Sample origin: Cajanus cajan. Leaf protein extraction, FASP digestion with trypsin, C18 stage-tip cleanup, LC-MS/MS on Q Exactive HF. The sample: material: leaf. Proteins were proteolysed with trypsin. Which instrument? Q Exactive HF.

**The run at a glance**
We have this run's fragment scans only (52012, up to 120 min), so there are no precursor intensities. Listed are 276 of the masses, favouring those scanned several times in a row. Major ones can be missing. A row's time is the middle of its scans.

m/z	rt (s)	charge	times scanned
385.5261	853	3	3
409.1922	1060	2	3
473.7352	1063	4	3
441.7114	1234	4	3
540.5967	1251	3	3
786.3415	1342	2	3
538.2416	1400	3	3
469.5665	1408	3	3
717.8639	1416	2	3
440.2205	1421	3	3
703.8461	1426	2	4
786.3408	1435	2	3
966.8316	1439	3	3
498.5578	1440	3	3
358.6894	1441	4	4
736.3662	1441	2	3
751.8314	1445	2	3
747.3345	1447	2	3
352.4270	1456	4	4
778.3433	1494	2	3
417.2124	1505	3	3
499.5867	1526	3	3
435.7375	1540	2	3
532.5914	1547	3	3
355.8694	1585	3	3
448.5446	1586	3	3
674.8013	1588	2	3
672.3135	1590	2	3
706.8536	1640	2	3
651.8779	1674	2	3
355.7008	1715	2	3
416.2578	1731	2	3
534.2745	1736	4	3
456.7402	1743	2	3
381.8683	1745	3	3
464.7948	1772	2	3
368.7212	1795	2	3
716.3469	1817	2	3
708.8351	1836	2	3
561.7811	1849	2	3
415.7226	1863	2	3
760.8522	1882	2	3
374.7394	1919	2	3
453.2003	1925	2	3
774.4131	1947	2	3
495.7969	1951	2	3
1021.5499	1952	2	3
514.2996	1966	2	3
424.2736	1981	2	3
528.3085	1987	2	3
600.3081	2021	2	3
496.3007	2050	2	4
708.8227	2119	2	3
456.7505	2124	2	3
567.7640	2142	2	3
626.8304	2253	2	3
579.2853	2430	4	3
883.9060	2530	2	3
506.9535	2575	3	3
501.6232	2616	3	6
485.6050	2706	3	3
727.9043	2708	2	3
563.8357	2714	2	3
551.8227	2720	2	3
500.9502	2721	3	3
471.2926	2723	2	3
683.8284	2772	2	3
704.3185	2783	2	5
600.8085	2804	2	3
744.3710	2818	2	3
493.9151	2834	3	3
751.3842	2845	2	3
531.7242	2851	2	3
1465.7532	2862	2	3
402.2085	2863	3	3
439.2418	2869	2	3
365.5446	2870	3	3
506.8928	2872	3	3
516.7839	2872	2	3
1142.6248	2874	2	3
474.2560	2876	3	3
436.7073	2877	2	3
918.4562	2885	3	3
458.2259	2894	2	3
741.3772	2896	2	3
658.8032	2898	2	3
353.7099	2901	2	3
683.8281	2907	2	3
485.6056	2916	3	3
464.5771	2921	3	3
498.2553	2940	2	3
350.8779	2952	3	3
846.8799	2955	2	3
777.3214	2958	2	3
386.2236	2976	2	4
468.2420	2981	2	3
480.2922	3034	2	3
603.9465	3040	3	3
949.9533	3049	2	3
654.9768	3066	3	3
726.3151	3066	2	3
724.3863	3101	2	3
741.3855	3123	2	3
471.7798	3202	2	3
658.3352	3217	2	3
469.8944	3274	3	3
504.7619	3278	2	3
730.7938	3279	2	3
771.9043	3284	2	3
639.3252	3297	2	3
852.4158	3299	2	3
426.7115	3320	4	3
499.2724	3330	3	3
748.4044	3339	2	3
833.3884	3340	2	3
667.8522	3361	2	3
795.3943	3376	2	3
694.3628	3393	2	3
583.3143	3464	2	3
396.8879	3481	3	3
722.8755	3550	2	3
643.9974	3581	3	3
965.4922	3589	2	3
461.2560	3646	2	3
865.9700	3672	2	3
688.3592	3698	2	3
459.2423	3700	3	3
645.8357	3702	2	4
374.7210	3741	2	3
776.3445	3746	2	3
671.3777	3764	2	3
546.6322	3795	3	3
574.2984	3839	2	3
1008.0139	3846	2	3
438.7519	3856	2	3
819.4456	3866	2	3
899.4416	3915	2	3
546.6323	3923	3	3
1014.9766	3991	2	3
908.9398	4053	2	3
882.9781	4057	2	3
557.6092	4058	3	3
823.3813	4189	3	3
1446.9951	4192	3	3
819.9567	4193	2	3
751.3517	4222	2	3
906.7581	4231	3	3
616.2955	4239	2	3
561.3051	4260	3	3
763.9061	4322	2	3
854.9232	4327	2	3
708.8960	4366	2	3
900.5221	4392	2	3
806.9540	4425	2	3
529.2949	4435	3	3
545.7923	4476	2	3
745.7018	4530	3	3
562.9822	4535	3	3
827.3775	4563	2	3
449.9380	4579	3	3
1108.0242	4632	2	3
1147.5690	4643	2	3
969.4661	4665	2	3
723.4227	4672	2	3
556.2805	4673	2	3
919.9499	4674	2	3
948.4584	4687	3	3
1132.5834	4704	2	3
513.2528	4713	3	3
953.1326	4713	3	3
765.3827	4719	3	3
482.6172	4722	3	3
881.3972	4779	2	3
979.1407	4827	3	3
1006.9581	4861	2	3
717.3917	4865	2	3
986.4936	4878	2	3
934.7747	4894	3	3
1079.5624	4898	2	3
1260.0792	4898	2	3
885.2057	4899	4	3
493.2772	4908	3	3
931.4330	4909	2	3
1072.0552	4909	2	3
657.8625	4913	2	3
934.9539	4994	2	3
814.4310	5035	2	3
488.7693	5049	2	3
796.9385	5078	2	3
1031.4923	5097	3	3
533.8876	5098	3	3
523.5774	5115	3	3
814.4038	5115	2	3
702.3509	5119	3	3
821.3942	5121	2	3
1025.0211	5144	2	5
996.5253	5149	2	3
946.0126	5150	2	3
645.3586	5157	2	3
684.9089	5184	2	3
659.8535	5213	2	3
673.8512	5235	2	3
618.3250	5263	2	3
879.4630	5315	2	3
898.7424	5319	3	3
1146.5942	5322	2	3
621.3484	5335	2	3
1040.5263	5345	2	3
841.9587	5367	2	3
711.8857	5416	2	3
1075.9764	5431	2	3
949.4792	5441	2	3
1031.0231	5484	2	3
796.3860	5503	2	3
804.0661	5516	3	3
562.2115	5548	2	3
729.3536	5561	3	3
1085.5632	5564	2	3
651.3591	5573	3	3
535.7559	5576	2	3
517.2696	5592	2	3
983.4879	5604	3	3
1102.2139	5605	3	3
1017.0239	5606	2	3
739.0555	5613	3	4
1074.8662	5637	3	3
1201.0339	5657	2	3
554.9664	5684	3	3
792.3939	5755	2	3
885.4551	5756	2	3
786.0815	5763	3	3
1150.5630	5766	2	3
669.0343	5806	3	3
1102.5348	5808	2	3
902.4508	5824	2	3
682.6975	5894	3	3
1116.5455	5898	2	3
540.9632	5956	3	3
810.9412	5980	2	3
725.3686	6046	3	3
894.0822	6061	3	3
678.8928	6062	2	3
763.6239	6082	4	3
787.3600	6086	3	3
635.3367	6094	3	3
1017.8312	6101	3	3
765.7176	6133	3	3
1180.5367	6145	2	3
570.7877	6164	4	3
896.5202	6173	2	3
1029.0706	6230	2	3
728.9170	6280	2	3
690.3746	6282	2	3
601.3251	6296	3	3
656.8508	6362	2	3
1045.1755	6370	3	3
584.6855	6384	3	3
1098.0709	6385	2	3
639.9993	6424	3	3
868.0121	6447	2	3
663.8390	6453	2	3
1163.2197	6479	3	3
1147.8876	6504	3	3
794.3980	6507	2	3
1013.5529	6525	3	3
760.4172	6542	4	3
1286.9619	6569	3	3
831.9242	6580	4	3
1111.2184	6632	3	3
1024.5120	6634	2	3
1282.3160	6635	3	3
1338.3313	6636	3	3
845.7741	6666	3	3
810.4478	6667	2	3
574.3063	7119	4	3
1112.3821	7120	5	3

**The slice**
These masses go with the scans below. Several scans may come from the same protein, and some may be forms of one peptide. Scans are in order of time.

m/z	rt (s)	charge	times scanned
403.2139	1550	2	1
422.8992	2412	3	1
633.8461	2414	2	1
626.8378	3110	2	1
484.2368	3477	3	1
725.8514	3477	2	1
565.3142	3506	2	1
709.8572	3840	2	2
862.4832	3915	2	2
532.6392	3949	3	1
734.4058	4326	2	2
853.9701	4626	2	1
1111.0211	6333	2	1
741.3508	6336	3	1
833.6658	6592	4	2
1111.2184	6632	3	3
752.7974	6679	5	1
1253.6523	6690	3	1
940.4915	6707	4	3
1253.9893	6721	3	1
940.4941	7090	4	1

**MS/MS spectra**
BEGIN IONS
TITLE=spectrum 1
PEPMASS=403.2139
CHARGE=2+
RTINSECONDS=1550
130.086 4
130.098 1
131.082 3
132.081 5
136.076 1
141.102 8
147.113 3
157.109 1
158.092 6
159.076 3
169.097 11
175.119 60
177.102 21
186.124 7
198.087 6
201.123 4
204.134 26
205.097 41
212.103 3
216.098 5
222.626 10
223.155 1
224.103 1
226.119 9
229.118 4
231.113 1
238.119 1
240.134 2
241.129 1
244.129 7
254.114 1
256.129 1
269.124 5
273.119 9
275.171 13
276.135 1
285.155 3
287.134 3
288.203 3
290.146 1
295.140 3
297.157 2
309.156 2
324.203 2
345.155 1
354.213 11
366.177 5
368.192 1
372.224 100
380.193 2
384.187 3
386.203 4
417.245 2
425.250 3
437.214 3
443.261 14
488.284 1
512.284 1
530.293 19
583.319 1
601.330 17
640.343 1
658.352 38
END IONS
ID: FGASAPAGK (0.99)
Annotated peaks: 147.11 is y1, 204.13 is y2, 275.17 is y3, 372.22 is y4, 443.26 is y5, 530.29 is y6, 601.33 is y7, 658.35 is y8, 205.10 is b2, 276.14 is b3, 130.09 is y1-NH3, 186.12 is y2-H2O, 354.21 is y4-H2O, 512.28 is y6-H2O, 583.32 is y7-H2O, 640.34 is y8-H2O, 345.16 is b4-H2O, 177.10 is a2, 131.08 is internal AS-CO, 141.10 is internal AP-CO, 159.08 is internal AS, 169.10 is internal AP, 198.09 is internal GAS-H2O, 216.10 is internal GAS, 226.12 is internal PAG, 238.12 is internal SAP-H2O, 240.13 is internal APA, 256.13 is internal SAP, 287.13 is internal GASA, 297.16 is internal APAG

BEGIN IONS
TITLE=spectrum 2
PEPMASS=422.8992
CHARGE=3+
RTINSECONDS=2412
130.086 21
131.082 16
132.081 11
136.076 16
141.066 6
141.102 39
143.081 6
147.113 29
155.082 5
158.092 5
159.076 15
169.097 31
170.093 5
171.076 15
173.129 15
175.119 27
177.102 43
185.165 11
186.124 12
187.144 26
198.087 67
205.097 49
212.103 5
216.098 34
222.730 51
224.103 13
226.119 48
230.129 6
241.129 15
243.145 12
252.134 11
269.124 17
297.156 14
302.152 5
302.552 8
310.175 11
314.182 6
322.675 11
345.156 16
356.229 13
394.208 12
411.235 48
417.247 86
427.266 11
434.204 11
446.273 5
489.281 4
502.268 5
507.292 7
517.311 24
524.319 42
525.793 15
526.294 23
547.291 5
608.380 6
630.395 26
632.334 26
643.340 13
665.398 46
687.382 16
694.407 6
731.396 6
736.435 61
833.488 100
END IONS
Compared with scan 1, the neutral mass is about 461.26 Da heavier. Shared peaks include that scan's b2 and y1. Shifted by that mass: scan 1's y2 to 665.40 (y5 here), y3 to 736.44 (y6 here), y4 to 833.49 (y7 here).
ID: FGASAPAGK(cam)IYK (0.70)
Annotated peaks: 147.11 is y1, 310.18 is y2, 608.38 is y4, 665.40 is y5, 736.44 is y6, 833.49 is y7, 417.25 is y7^2, 205.10 is b2, 434.20 is b5, 130.09 is y1-NH3, 345.16 is b4-H2O, 177.10 is a2, 198.09 is internal GAS-H2O, 216.10 is internal GAS, 226.12 is internal PAG, 297.16 is internal APAG, 314.18 is internal AGK(cam), 356.23 is internal GK(cam)I, 411.24 is internal PAGK(cam), 427.27 is internal AGK(cam)I, 524.32 is internal PAGK(cam)I, 687.38 is internal PAGK(cam)IY, 136.08 is imm Y

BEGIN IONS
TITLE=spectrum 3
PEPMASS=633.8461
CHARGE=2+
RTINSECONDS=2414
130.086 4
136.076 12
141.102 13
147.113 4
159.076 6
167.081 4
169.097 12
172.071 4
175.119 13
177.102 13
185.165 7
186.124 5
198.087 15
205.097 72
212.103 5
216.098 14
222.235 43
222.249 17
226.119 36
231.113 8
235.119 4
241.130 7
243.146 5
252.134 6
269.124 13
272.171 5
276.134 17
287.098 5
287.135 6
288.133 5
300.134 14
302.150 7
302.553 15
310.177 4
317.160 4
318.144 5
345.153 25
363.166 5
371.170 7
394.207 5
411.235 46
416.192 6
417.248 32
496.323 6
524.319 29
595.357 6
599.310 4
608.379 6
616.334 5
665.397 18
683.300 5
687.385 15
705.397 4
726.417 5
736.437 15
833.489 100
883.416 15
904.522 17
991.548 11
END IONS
Against scan 1, this peptide measures about 461.26 Da heavier. Recurring here: that scan's b2, b3 and y1. Shifted by that mass: that scan's y2 to 665.40 (y5 here), y3 to 736.44 (y6 here), y4 to 833.49 (y7 here), y5 to 904.52 (y8 here), y6 to 991.55 (y9 here).
ID: FGASAPAGK(cam)IYK (0.70)
Annotated peaks: 147.11 is y1, 310.18 is y2, 608.38 is y4, 665.40 is y5, 736.44 is y6, 833.49 is y7, 417.25 is y7^2, 904.52 is y8, 991.55 is y9, 205.10 is b2, 276.13 is b3, 363.17 is b4, 130.09 is y1-NH3, 345.15 is b4-H2O, 416.19 is b5-H2O, 177.10 is a2, 141.10 is internal AP-CO, 159.08 is internal AS, 169.10 is internal AP, 198.09 is internal GAS-H2O, 216.10 is internal GAS, 226.12 is internal PAG, 243.15 is internal GK(cam), 287.14 is internal GASA, 411.24 is internal PAGK(cam), 524.32 is internal PAGK(cam)I, 687.39 is internal PAGK(cam)IY, 136.08 is imm Y

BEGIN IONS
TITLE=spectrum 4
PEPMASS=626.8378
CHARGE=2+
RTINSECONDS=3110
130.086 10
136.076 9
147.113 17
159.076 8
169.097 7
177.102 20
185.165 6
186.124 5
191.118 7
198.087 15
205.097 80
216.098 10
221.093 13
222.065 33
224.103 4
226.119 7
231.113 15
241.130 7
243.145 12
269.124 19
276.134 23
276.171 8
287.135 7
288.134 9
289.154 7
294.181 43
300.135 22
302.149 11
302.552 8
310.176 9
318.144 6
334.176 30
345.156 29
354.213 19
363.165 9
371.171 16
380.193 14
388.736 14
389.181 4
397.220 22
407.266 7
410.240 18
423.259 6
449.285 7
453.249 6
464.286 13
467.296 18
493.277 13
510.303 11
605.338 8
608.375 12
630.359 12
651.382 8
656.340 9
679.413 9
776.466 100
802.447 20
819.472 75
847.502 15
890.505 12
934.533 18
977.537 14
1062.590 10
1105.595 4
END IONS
Compared with scan 1, the neutral mass is about 447.25 Da heavier. Shared peaks include that scan's b2, b3 and y1. Moved by the same mass: scan 1's y2 to 651.38 (y5 here), y4 to 819.47 (y7 here), y5 to 890.51 (y8 here), y6 to 977.54 (y9 here), y8 to 1105.60 (y11 here).
ID: FGASAPAGK(carb)IYK (0.80)
Annotated peaks: 147.11 is y1, 310.18 is y2, 423.26 is y3, 651.38 is y5, 819.47 is y7, 410.24 is y7^2, 890.51 is y8, 977.54 is y9, 1105.60 is y11, 205.10 is b2, 276.13 is b3, 363.17 is b4, 130.09 is y1-NH3, 802.45 is y7-NH3, 345.16 is b4-H2O, 177.10 is a2, 198.09 is internal GAS-H2O, 216.10 is internal GAS, 226.12 is internal PAG, 287.14 is internal GASA, 397.22 is internal PAGK(carb), 510.30 is internal PAGK(carb)I, 136.08 is imm Y

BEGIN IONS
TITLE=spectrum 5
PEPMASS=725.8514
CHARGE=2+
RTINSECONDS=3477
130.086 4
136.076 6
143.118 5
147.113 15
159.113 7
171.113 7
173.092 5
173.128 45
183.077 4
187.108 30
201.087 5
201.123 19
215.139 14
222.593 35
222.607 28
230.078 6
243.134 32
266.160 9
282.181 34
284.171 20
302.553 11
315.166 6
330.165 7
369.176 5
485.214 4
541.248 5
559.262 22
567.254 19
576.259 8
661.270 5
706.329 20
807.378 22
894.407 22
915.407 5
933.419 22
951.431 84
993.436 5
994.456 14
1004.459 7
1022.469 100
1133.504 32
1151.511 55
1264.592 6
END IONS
ID: VSIEAGSTFGW(diox)HK (0.90)
Annotated peaks: 147.11 is y1, 284.17 is y2, 559.26 is y4, 706.33 is y5, 807.38 is y6, 894.41 is y7, 951.43 is y8, 1022.47 is y9, 1151.51 is y10, 576.26 is y10^2, 1264.59 is y11, 187.11 is b2, 130.09 is y1-NH3, 266.16 is y2-H2O, 485.21 is y3-NH3, 541.25 is y4-H2O, 933.42 is y8-H2O, 1004.46 is y9-H2O, 1133.50 is y10-H2O, 567.25 is y10-H2O^2, 282.18 is b3-H2O, 159.11 is a2, 173.09 is internal EA-CO, 173.13 is internal SI-CO, 183.08 is internal EA-H2O, 201.09 is internal EA, 201.12 is internal SI, 215.14 is internal IE-CO, 243.13 is internal IE, 330.17 is internal SIE

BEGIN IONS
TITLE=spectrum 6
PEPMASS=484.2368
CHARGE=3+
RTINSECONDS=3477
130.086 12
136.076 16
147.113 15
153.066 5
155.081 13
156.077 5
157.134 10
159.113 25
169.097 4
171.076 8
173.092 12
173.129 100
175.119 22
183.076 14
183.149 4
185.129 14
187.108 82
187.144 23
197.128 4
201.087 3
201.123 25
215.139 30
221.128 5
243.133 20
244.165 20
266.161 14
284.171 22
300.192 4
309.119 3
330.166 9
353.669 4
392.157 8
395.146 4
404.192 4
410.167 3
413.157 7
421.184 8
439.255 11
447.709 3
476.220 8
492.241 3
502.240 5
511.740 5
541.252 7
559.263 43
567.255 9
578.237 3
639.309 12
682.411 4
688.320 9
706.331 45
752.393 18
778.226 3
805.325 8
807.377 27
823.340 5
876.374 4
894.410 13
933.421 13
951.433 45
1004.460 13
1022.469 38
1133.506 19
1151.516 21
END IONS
The same neutral mass as scan 5, in a different charge state and at about the same time. Shared peaks include scan 5's y2, y4, y5, y6, y7, y8, y9 and y10.
ID: VSIEAGSTFGW(diox)HK (0.90)
Annotated peaks: 147.11 is y1, 284.17 is y2, 502.24 is y3, 559.26 is y4, 706.33 is y5, 353.67 is y5^2, 807.38 is y6, 404.19 is y6^2, 894.41 is y7, 447.71 is y7^2, 951.43 is y8, 476.22 is y8^2, 1022.47 is y9, 511.74 is y9^2, 1151.52 is y10, 187.11 is b2, 300.19 is b3, 130.09 is y1-NH3, 266.16 is y2-H2O, 541.25 is y4-H2O, 933.42 is y8-H2O, 1004.46 is y9-H2O, 1133.51 is y10-H2O, 567.26 is y10-H2O^2, 169.10 is b2-H2O, 159.11 is a2, 173.09 is internal EA-CO, 173.13 is internal SI-CO, 183.08 is internal EA-H2O, 201.09 is internal EA, 201.12 is internal SI, 215.14 is internal IE-CO, 243.13 is internal IE, 330.17 is internal SIE, 413.16 is internal GW(diox)H

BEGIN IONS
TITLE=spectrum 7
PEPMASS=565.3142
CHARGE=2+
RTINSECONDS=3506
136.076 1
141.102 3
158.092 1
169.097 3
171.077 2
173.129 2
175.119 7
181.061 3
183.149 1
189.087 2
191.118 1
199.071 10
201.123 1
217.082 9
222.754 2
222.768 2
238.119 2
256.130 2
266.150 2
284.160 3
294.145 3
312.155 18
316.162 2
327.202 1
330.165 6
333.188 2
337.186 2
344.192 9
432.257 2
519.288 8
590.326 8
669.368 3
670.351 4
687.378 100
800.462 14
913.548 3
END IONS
ID: ESILPASVSAR (0.99)
Annotated peaks: 175.12 is y1, 333.19 is y3, 432.26 is y4, 519.29 is y5, 590.33 is y6, 687.38 is y7, 344.19 is y7^2, 800.46 is y8, 913.55 is y9, 217.08 is b2, 330.17 is b3, 158.09 is y1-NH3, 316.16 is y3-NH3, 669.37 is y7-H2O, 670.35 is y7-NH3, 199.07 is b2-H2O, 312.16 is b3-H2O, 189.09 is a2, 141.10 is internal PA-CO, 169.10 is internal PA, 173.13 is internal SI-CO, 201.12 is internal SI, 238.12 is internal PAS-H2O, 256.13 is internal PAS

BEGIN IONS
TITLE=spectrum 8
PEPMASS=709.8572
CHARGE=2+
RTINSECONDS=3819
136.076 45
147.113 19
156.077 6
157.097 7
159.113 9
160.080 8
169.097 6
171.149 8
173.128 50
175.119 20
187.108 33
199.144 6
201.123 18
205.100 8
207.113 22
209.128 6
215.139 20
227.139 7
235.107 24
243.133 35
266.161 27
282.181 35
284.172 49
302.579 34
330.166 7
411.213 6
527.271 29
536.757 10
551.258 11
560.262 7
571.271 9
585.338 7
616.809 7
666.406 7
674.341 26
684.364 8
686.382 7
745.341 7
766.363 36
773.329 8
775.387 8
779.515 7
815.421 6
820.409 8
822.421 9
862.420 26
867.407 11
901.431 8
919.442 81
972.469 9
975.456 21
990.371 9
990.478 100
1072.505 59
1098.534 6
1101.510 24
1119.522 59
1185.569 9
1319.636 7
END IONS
Relative to scan 5, this peptide measures about 31.99 Da lighter. Recurring here: scan 5's b2, y1 and y2. Moved by the same mass: scan 5's y4 to 527.27, y5 to 674.34, y6 to 775.39, y7 to 862.42, y8 to 919.44.
ID: VSIEAGSTFGWHK (0.99)
Annotated peaks: 147.11 is y1, 284.17 is y2, 527.27 is y4, 674.34 is y5, 775.39 is y6, 862.42 is y7, 919.44 is y8, 990.48 is y9, 1119.52 is y10, 560.26 is y10^2, 616.81 is y11^2, 1319.64 is y12, 187.11 is b2, 266.16 is y2-H2O, 901.43 is y8-H2O, 972.47 is y9-H2O, 1101.51 is y10-H2O, 551.26 is y10-H2O^2, 169.10 is b2-H2O, 282.18 is b3-H2O, 159.11 is a2, 173.13 is internal SI-CO, 201.12 is internal SI, 215.14 is internal IE-CO, 243.13 is internal IE, 330.17 is internal SIE

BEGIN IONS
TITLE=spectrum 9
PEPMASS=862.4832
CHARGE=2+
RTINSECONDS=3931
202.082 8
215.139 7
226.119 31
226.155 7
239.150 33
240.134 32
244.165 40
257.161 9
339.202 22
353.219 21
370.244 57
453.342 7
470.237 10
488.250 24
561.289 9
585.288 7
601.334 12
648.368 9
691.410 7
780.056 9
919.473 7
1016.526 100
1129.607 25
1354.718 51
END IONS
ID: QKLPQLPGTSIEGVEK (0.90)
Annotated peaks: 561.29 is y5, 919.47 is y9, 1016.53 is y10, 1129.61 is y11, 1354.72 is y13, 257.16 is b2, 370.24 is b3, 239.15 is b2-H2O, 240.13 is b2-NH3, 353.22 is b3-NH3, 691.41 is b6-NH3, 226.12 is internal PQ, 339.20 is internal LPQ, 585.29 is internal PGTSIE

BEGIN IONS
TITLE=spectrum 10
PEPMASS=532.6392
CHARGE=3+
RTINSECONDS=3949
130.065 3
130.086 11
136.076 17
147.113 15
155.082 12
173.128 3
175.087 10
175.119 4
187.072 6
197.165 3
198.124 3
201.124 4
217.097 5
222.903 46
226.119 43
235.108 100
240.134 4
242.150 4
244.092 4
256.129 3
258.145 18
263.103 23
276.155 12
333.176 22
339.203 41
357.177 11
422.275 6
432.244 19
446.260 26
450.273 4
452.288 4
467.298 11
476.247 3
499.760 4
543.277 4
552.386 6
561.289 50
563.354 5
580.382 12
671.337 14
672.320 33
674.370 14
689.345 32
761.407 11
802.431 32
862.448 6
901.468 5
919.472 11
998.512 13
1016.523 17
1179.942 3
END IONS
Compared with scan 9, the neutral mass is about 128.06 Da lighter. Shared peaks include that scan's y5, y9 and y10.
ID: KLPQLPGTSIEGVEK (0.99)
Annotated peaks: 147.11 is y1, 276.16 is y2, 432.24 is y4, 561.29 is y5, 674.37 is y6, 761.41 is y7, 862.45 is y8, 919.47 is y9, 1016.52 is y10, 467.30 is b4, 580.38 is b5, 130.09 is y1-NH3, 258.15 is y2-H2O, 543.28 is y5-H2O, 901.47 is y9-H2O, 998.51 is y10-H2O, 499.76 is y10-H2O^2, 450.27 is b4-NH3, 563.35 is b5-NH3, 552.39 is a5, 256.13 is internal PGT, 339.20 is internal LPQ, 452.29 is internal LPQL

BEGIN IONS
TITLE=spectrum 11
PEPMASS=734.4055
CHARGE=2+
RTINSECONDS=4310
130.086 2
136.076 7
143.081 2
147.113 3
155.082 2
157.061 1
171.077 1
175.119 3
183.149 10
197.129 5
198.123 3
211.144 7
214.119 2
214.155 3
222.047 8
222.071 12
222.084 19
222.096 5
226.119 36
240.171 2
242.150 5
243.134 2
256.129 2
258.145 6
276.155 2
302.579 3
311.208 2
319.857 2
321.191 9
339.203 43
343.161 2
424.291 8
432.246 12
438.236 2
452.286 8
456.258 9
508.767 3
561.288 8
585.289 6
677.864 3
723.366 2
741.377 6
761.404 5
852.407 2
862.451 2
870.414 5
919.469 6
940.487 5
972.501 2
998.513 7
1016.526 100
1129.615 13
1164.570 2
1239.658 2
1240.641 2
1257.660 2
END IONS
Relative to scan 10, the neutral mass is about 128.10 Da lighter. Recurring here: scan 10's y1, y2, y4, y5, y7, y8, y9 and y10. Shifted by that mass: that scan's b4 to 339.20 (b3 here), b5 to 452.29 (b4 here).
ID: LPQLPGTSIEGVEK (0.99)
Annotated peaks: 147.11 is y1, 276.16 is y2, 432.25 is y4, 561.29 is y5, 761.40 is y7, 862.45 is y8, 919.47 is y9, 1016.53 is y10, 508.77 is y10^2, 1129.62 is y11, 1257.66 is y12, 677.86 is y13^2, 211.14 is b2, 339.20 is b3, 452.29 is b4, 130.09 is y1-NH3, 258.15 is y2-H2O, 998.51 is y10-H2O, 1239.66 is y12-H2O, 1240.64 is y12-NH3, 321.19 is b3-H2O, 183.15 is a2, 311.21 is a3, 424.29 is a4, 155.08 is internal PG, 198.12 is internal PQ-CO, 214.16 is internal QL-CO, 226.12 is internal PQ, 242.15 is internal QL, 243.13 is internal IE, 256.13 is internal PGT, 343.16 is internal PGTS, 585.29 is internal PGTSIE

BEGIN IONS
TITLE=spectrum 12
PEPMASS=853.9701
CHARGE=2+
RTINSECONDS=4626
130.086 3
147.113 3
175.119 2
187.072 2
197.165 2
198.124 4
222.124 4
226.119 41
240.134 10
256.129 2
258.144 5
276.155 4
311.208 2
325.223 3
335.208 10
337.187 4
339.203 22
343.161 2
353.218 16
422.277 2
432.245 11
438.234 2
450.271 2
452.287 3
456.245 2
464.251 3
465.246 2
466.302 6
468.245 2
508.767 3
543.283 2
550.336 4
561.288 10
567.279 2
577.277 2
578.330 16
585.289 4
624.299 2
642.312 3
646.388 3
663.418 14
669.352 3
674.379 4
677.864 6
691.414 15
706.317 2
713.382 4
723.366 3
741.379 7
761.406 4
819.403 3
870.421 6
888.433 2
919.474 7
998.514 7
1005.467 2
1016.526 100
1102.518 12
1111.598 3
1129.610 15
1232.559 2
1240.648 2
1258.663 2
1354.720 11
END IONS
Against scan 9, this peptide measures about 17.03 Da lighter. Shared peaks include scan 9's y5, y9, y10, y11 and y13. Moved by the same mass: scan 9's b2 to 240.13, b3 to 353.22.
ID: (pyro)-QKLPQLPGTSIEGVEK (0.99)
Annotated peaks: 147.11 is y1, 276.16 is y2, 432.25 is y4, 561.29 is y5, 761.41 is y7, 919.47 is y9, 1016.53 is y10, 508.77 is y10^2, 1129.61 is y11, 1354.72 is y13, 677.86 is y13^2, 240.13 is b2, 353.22 is b3, 450.27 is b4, 578.33 is b5, 691.41 is b6, 130.09 is y1-NH3, 258.14 is y2-H2O, 998.51 is y10-H2O, 1111.60 is y11-H2O, 1240.65 is y12-NH3, 669.35 is y13-NH3^2, 222.12 is b2-H2O, 335.21 is b3-H2O, 1258.66 is b12-NH3, 325.22 is a3, 422.28 is a4, 550.34 is a5, 663.42 is a6, 187.07 is internal EG, 198.12 is internal PQ-CO, 226.12 is internal PQ, 256.13 is internal PGT, 339.20 is internal LPQ, 343.16 is internal PGTS, 452.29 is internal LPQL, 456.25 is internal PGTSI, 585.29 is internal PGTSIE

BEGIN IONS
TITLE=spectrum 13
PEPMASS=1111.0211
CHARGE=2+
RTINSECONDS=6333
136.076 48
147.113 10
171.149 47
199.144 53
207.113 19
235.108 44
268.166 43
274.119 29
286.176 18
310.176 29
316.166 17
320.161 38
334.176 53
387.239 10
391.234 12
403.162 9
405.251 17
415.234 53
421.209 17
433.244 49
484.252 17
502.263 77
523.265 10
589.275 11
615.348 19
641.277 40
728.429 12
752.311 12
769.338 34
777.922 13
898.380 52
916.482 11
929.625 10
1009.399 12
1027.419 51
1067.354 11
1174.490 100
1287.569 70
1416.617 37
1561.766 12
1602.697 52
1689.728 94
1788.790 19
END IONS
ID: VVSFVSWELFEEQSDEYK (0.99)
Annotated peaks: 147.11 is y1, 310.18 is y2, 641.28 is y5, 769.34 is y6, 898.38 is y7, 1027.42 is y8, 1174.49 is y9, 1287.57 is y10, 1416.62 is y11, 1602.70 is y12, 1689.73 is y13, 1788.79 is y14, 199.14 is b2, 286.18 is b3, 433.24 is b4, 421.21 is y3-H2O, 752.31 is y6-NH3, 268.17 is b3-H2O, 415.23 is b4-H2O, 171.15 is a2, 405.25 is a4, 207.11 is internal SF-CO, 235.11 is internal SF, 274.12 is internal SW, 316.17 is internal VSF-H2O, 334.18 is internal VSF, 403.16 is internal SWE, 136.08 is imm Y

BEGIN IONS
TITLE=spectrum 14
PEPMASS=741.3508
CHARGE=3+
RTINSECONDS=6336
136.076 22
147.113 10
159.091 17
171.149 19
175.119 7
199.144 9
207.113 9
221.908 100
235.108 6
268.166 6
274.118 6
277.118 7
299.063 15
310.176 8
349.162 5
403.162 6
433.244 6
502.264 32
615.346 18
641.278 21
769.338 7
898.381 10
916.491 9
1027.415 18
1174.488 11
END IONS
ID: VVSFVSWELFEEQSDEYK picked at isotope +1 (0.99)
Annotated peaks: 147.11 is y1, 310.18 is y2, 641.28 is y5, 769.34 is y6, 898.38 is y7, 1027.42 is y8, 1174.49 is y9, 199.14 is b2, 433.24 is b4, 268.17 is b3-H2O, 171.15 is a2, 207.11 is internal SF-CO, 235.11 is internal SF, 274.12 is internal SW, 277.12 is internal FE, 403.16 is internal SWE, 136.08 is imm Y, 159.09 is imm W

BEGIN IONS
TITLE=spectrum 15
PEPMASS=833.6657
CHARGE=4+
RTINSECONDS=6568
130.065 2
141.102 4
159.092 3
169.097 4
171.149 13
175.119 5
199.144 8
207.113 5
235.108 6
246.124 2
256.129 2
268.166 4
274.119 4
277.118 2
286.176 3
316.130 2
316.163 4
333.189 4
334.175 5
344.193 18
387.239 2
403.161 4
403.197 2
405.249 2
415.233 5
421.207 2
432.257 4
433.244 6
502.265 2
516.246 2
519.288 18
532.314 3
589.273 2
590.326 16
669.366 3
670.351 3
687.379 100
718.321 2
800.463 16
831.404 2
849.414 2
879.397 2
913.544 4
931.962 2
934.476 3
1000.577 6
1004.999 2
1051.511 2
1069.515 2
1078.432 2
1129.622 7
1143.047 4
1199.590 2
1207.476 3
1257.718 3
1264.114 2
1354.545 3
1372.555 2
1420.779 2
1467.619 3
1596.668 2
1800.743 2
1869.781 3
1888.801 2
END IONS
Relative to scan 13, the neutral mass is about 1110.61 Da heavier. Recurring here: that scan's b2, b3 and b4. Moved by the same mass: scan 13's y1 to 1257.72 (y12 here), y2 to 1420.78 (y13 here).
ID: VVSFVSWELFEEQSDEYKESILPASVSAR (0.99)
Annotated peaks: 175.12 is y1, 333.19 is y3, 432.26 is y4, 519.29 is y5, 590.33 is y6, 687.38 is y7, 344.19 is y7^2, 800.46 is y8, 913.54 is y9, 1000.58 is y10, 1129.62 is y11, 1257.72 is y12, 1420.78 is y13, 1005.00 is y18^2, 1069.52 is y19^2, 1143.05 is y20^2, 1199.59 is y21^2, 1264.11 is y22^2, 199.14 is b2, 286.18 is b3, 433.24 is b4, 532.31 is b5, 934.48 is b8, 316.16 is y3-NH3, 502.27 is y5-NH3, 669.37 is y7-H2O, 670.35 is y7-NH3, 931.96 is y17-NH3^2, 268.17 is b3-H2O, 415.23 is b4-H2O, 171.15 is a2, 405.25 is a4, 141.10 is internal PA-CO, 169.10 is internal PA, 207.11 is internal SF-CO, 235.11 is internal SF, 246.12 is internal SW-CO, 256.13 is internal PAS, 274.12 is internal SW, 277.12 is internal FE, 316.13 is internal WE, 334.18 is internal VSF, 403.16 is internal SWE, 403.20 is internal EYK-H2O, 421.21 is internal EYK, 516.25 is internal SWEL, 159.09 is imm W

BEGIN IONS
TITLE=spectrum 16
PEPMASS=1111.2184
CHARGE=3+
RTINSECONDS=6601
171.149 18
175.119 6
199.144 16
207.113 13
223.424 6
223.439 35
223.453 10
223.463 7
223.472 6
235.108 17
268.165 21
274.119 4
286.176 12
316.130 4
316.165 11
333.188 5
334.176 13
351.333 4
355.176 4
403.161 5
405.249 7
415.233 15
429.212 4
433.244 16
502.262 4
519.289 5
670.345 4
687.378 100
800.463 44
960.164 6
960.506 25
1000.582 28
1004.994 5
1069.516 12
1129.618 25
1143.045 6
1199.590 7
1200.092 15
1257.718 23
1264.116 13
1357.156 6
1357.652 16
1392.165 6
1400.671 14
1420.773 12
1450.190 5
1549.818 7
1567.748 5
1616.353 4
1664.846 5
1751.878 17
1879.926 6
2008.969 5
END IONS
Same neutral mass as scan 15, at another charge. The peaks in common include scan 15's y11, y12, y13, y18^2, y19^2, y20^2, y21^2 and y22^2.
ID: VVSFVSWELFEEQSDEYKESILPASVSAR (0.99)
Annotated peaks: 175.12 is y1, 333.19 is y3, 519.29 is y5, 687.38 is y7, 800.46 is y8, 1000.58 is y10, 1129.62 is y11, 1257.72 is y12, 1420.77 is y13, 1549.82 is y14, 1664.85 is y15, 1751.88 is y16, 1879.93 is y17, 2008.97 is y18, 1004.99 is y18^2, 1069.52 is y19^2, 1143.05 is y20^2, 1199.59 is y21^2, 1264.12 is y22^2, 1357.16 is y23^2, 1400.67 is y24^2, 1450.19 is y25^2, 199.14 is b2, 286.18 is b3, 433.24 is b4, 316.17 is y3-NH3, 502.26 is y5-NH3, 670.35 is y7-NH3, 1392.17 is y24-NH3^2, 268.17 is b3-H2O, 415.23 is b4-H2O, 171.15 is a2, 405.25 is a4, 207.11 is internal SF-CO, 235.11 is internal SF, 274.12 is internal SW, 316.13 is internal WE, 334.18 is internal VSF, 403.16 is internal SWE, 429.21 is internal WEL, 1200.09 is y21^2 iso1, 1357.65 is y23^2 iso1

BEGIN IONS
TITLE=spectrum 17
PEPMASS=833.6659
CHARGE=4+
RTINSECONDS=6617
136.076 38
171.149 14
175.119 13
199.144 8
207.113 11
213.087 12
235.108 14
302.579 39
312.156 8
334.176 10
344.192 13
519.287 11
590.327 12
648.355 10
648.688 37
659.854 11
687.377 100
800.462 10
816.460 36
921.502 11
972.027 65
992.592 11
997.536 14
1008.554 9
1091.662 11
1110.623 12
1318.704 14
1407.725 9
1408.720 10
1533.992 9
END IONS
The same precursor as scan 15. Shared peaks include scan 15's b2, y1, y5, y6, y7, y7^2 and y8.
ID: VVSFVSWELFEEQSDEYKESILPASVSAR (0.60)
Annotated peaks: 175.12 is y1, 519.29 is y5, 590.33 is y6, 687.38 is y7, 344.19 is y7^2, 800.46 is y8, 199.14 is b2, 171.15 is a2, 334.18 is internal VSF, 136.08 is imm Y

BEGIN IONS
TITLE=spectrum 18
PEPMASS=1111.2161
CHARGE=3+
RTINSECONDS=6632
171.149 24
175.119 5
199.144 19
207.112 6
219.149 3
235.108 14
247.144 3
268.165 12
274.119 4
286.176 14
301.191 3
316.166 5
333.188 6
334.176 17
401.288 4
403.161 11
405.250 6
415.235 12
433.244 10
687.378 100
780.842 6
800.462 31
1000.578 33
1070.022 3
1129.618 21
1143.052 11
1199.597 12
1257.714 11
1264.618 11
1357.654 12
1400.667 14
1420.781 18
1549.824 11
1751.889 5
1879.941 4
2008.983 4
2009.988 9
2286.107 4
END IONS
The same precursor as scan 16. Recurring here: that scan's y13, y14, y16, y17, y18, y20^2, y21^2 and y24^2.
ID: VVSFVSWELFEEQSDEYKESILPASVSAR (0.99)
Annotated peaks: 175.12 is y1, 333.19 is y3, 687.38 is y7, 800.46 is y8, 1000.58 is y10, 1129.62 is y11, 1257.71 is y12, 1420.78 is y13, 1549.82 is y14, 1751.89 is y16, 1879.94 is y17, 2008.98 is y18, 1143.05 is y20^2, 1199.60 is y21^2, 1400.67 is y24^2, 199.14 is b2, 286.18 is b3, 433.24 is b4, 268.17 is b3-H2O, 415.24 is b4-H2O, 171.15 is a2, 405.25 is a4, 207.11 is internal SF-CO, 219.15 is internal FV-CO, 235.11 is internal SF, 247.14 is internal FV, 274.12 is internal SW, 316.17 is internal VSF-H2O, 334.18 is internal VSF, 403.16 is internal SWE

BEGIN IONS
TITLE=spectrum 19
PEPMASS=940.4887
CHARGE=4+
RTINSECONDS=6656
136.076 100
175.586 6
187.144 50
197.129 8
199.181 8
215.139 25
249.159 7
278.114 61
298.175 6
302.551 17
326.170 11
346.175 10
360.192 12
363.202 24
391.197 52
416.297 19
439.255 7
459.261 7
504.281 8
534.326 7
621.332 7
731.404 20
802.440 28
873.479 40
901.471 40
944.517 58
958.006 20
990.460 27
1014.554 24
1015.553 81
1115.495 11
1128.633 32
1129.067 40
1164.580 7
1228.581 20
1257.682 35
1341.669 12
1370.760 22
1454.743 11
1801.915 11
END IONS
ID: GGYIISDNSSGNKPDIILIGTGSELEIAAAAAEDLRK (0.90)
Annotated peaks: 416.30 is y3, 731.40 is y6, 802.44 is y7, 873.48 is y8, 944.52 is y9, 1015.55 is y10, 1128.63 is y11, 1257.68 is y12, 1370.76 is y13, 1801.92 is y18, 901.47 is y18^2, 958.01 is y19^2, 1014.55 is y20^2, 278.11 is b3, 391.20 is b4, 504.28 is b5, 363.20 is a4, 326.17 is internal PDI, 439.26 is internal PDII, 136.08 is imm Y

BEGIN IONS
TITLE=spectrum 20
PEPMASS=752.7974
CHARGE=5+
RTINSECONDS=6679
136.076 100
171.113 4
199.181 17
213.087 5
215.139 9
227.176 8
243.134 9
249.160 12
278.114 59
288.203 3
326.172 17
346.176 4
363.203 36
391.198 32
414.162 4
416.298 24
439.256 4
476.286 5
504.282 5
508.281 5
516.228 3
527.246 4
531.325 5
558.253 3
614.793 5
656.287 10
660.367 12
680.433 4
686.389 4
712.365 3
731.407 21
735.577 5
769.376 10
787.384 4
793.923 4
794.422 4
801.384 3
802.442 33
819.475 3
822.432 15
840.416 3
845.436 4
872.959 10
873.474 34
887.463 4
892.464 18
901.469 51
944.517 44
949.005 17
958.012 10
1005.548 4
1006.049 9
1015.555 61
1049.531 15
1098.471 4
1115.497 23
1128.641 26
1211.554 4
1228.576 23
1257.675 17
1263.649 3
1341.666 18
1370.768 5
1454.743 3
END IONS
ID: GGYIISDNSSGNKPDIILIGTGSELEIAAAAAEDLRK picked at isotope +1 (0.95)
Annotated peaks: 416.30 is y3, 531.33 is y4, 660.37 is y5, 731.41 is y6, 802.44 is y7, 873.47 is y8, 944.52 is y9, 1015.56 is y10, 508.28 is y10^2, 1128.64 is y11, 1257.68 is y12, 1370.77 is y13, 793.92 is y15^2, 822.43 is y16^2, 872.96 is y17^2, 901.47 is y18^2, 958.01 is y19^2, 278.11 is b3, 391.20 is b4, 504.28 is b5, 892.46 is y18-H2O^2, 949.01 is y19-H2O^2, 1005.55 is y20-H2O^2, 1006.05 is y20-NH3^2, 363.20 is a4, 476.29 is a5, 171.11 is internal IG, 199.18 is internal II-CO, 213.09 is internal PD, 215.14 is internal EL-CO, 227.18 is internal II, 243.13 is internal EL, 326.17 is internal PDI, 439.26 is internal PDII, 136.08 is imm Y, 794.42 is y15^2 iso1

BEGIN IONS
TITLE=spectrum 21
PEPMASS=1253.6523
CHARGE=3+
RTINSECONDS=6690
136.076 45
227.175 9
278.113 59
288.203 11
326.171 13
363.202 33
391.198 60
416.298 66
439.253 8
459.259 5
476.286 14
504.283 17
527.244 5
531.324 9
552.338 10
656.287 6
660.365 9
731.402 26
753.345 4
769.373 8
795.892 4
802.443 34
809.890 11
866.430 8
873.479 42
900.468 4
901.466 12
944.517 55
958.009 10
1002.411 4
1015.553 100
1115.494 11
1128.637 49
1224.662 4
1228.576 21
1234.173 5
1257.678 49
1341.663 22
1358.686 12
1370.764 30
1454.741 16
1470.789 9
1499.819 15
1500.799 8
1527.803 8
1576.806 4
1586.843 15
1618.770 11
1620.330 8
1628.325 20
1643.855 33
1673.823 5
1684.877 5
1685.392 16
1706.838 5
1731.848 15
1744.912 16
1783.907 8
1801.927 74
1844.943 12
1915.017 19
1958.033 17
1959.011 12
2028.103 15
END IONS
Same neutral mass as scan 19, in a different charge state. Shared peaks include scan 19's y9, y10, y11, y12, y13, y18, y18^2 and y19^2.
ID: GGYIISDNSSGNKPDIILIGTGSELEIAAAAAEDLRK (0.99)
Annotated peaks: 416.30 is y3, 531.32 is y4, 660.37 is y5, 731.40 is y6, 802.44 is y7, 873.48 is y8, 944.52 is y9, 1015.55 is y10, 1128.64 is y11, 1257.68 is y12, 1370.76 is y13, 1499.82 is y14, 1586.84 is y15, 1643.86 is y16, 1744.91 is y17, 1801.93 is y18, 901.47 is y18^2, 1915.02 is y19, 958.01 is y19^2, 2028.10 is y20, 1628.33 is y32^2, 1684.88 is y33^2, 278.11 is b3, 391.20 is b4, 504.28 is b5, 753.35 is b15^2, 1618.77 is b16, 809.89 is b16^2, 1731.85 is b17, 866.43 is b17^2, 1844.94 is b18, 1958.03 is b19, 1783.91 is y18-H2O, 1224.66 is y24-H2O^2, 363.20 is a4, 476.29 is a5, 227.18 is internal II, 326.17 is internal PDI, 439.25 is internal PDII, 552.34 is internal PDIIL, 136.08 is imm Y, 1685.39 is y33^2 iso1

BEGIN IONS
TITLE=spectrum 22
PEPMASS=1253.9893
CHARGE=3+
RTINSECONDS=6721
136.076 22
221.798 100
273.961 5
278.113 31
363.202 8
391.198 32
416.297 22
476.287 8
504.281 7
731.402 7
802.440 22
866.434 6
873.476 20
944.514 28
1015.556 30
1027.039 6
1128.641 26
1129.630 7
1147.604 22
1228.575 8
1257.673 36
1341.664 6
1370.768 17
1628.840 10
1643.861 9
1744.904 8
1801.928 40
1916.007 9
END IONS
ID: GGYIISDNSSGNKPDIILIGTGSELEIAAAAAEDLRK picked at isotope +1 (0.90)
Annotated peaks: 416.30 is y3, 731.40 is y6, 802.44 is y7, 873.48 is y8, 944.51 is y9, 1015.56 is y10, 1128.64 is y11, 1257.67 is y12, 1370.77 is y13, 1643.86 is y16, 1744.90 is y17, 1801.93 is y18, 278.11 is b3, 391.20 is b4, 504.28 is b5, 866.43 is b17^2, 363.20 is a4, 476.29 is a5, 136.08 is imm Y

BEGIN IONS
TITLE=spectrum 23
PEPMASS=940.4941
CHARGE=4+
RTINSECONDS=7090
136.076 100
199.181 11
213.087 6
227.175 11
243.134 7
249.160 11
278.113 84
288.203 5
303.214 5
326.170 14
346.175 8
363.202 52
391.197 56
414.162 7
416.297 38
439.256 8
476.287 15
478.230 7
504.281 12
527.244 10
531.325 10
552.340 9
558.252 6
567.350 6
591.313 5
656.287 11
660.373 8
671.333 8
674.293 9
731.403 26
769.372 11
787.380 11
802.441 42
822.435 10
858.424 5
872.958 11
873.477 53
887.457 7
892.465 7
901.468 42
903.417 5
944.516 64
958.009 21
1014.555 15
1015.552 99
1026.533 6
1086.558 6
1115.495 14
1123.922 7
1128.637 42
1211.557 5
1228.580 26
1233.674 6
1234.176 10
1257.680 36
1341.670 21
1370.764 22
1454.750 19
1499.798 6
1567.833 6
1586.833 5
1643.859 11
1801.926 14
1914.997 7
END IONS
Same neutral mass as scan 21, at another charge, but 7 min later. Shared peaks include that scan's y13, y14, y15, y16, y18, y18^2, y19 and y19^2.
ID: GGYIISDNSSGNKPDIILIGTGSELEIAAAAAEDLRK (0.99)
Annotated peaks: 303.21 is y2, 416.30 is y3, 531.33 is y4, 660.37 is y5, 731.40 is y6, 802.44 is y7, 873.48 is y8, 944.52 is y9, 1015.55 is y10, 1128.64 is y11, 1257.68 is y12, 1370.76 is y13, 1499.80 is y14, 1586.83 is y15, 1643.86 is y16, 822.44 is y16^2, 872.96 is y17^2, 1801.93 is y18, 901.47 is y18^2, 1915.00 is y19, 958.01 is y19^2, 1014.56 is y20^2, 1233.67 is y24^2, 278.11 is b3, 391.20 is b4, 504.28 is b5, 591.31 is b6, 892.47 is y18-H2O^2, 363.20 is a4, 476.29 is a5, 199.18 is internal II-CO, 213.09 is internal PD, 227.18 is internal II, 243.13 is internal EL, 326.17 is internal PDI, 439.26 is internal PDII, 552.34 is internal PDIIL, 136.08 is imm Y, 1234.18 is y24^2 iso1

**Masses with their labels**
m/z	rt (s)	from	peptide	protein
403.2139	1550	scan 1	FGASAPAGK	transketolase (A0A151RWZ7)
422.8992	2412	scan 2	FGASAPAGK(cam)IYK (uncertain)	transketolase (A0A151RWZ7), if the peptide is right
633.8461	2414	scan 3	FGASAPAGK(cam)IYK (uncertain)	transketolase (A0A151RWZ7), if the peptide is right
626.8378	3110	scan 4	FGASAPAGK(carb)IYK (uncertain)	transketolase (A0A151RWZ7), if the peptide is right
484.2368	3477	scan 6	VSIEAGSTFGW(diox)HK	transketolase (A0A151RWZ7)
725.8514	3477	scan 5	VSIEAGSTFGW(diox)HK	transketolase (A0A151RWZ7)
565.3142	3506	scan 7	ESILPASVSAR	transketolase (A0A151RWZ7)
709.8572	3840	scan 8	VSIEAGSTFGWHK	transketolase (A0A151RWZ7)
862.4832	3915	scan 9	QKLPQLPGTSIEGVEK	transketolase (A0A151RWZ7)
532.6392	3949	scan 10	KLPQLPGTSIEGVEK	transketolase (A0A151RWZ7)
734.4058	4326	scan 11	LPQLPGTSIEGVEK	transketolase (A0A151RWZ7)
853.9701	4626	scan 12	(pyro)-QKLPQLPGTSIEGVEK	transketolase (A0A151RWZ7)
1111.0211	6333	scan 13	VVSFVSWELFEEQSDEYK	transketolase (A0A151RWZ7)
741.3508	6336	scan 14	VVSFVSWELFEEQSDEYK picked at isotope +1	transketolase (A0A151RWZ7)
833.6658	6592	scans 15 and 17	VVSFVSWELFEEQSDEYKESILPASVSAR	transketolase (A0A151RWZ7)
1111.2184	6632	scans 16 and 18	VVSFVSWELFEEQSDEYKESILPASVSAR	transketolase (A0A151RWZ7)
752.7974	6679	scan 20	GGYIISDNSSGNKPDIILIGTGSELEIAAAAAEDLRK picked at isotope +1	transketolase (A0A151RWZ7)
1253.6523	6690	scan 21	GGYIISDNSSGNKPDIILIGTGSELEIAAAAAEDLRK	transketolase (A0A151RWZ7)
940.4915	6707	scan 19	GGYIISDNSSGNKPDIILIGTGSELEIAAAAAEDLRK	transketolase (A0A151RWZ7)
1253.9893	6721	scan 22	GGYIISDNSSGNKPDIILIGTGSELEIAAAAAEDLRK picked at isotope +1	transketolase (A0A151RWZ7)
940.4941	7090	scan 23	GGYIISDNSSGNKPDIILIGTGSELEIAAAAAEDLRK	transketolase (A0A151RWZ7)

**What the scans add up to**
- Scans 1, 5, 6, 7, 8, 9, 10, 11, 12, 13, 14, 15, 16, 18, 19, 20, 21, 22 and 23: 9 peptides of transketolase (KK1_031309, A0A151RWZ7). These scans cover residues 603-655, 662-703 and 717-725 of its 745 residues. Scans 2, 3, 4 and 17 may belong here too.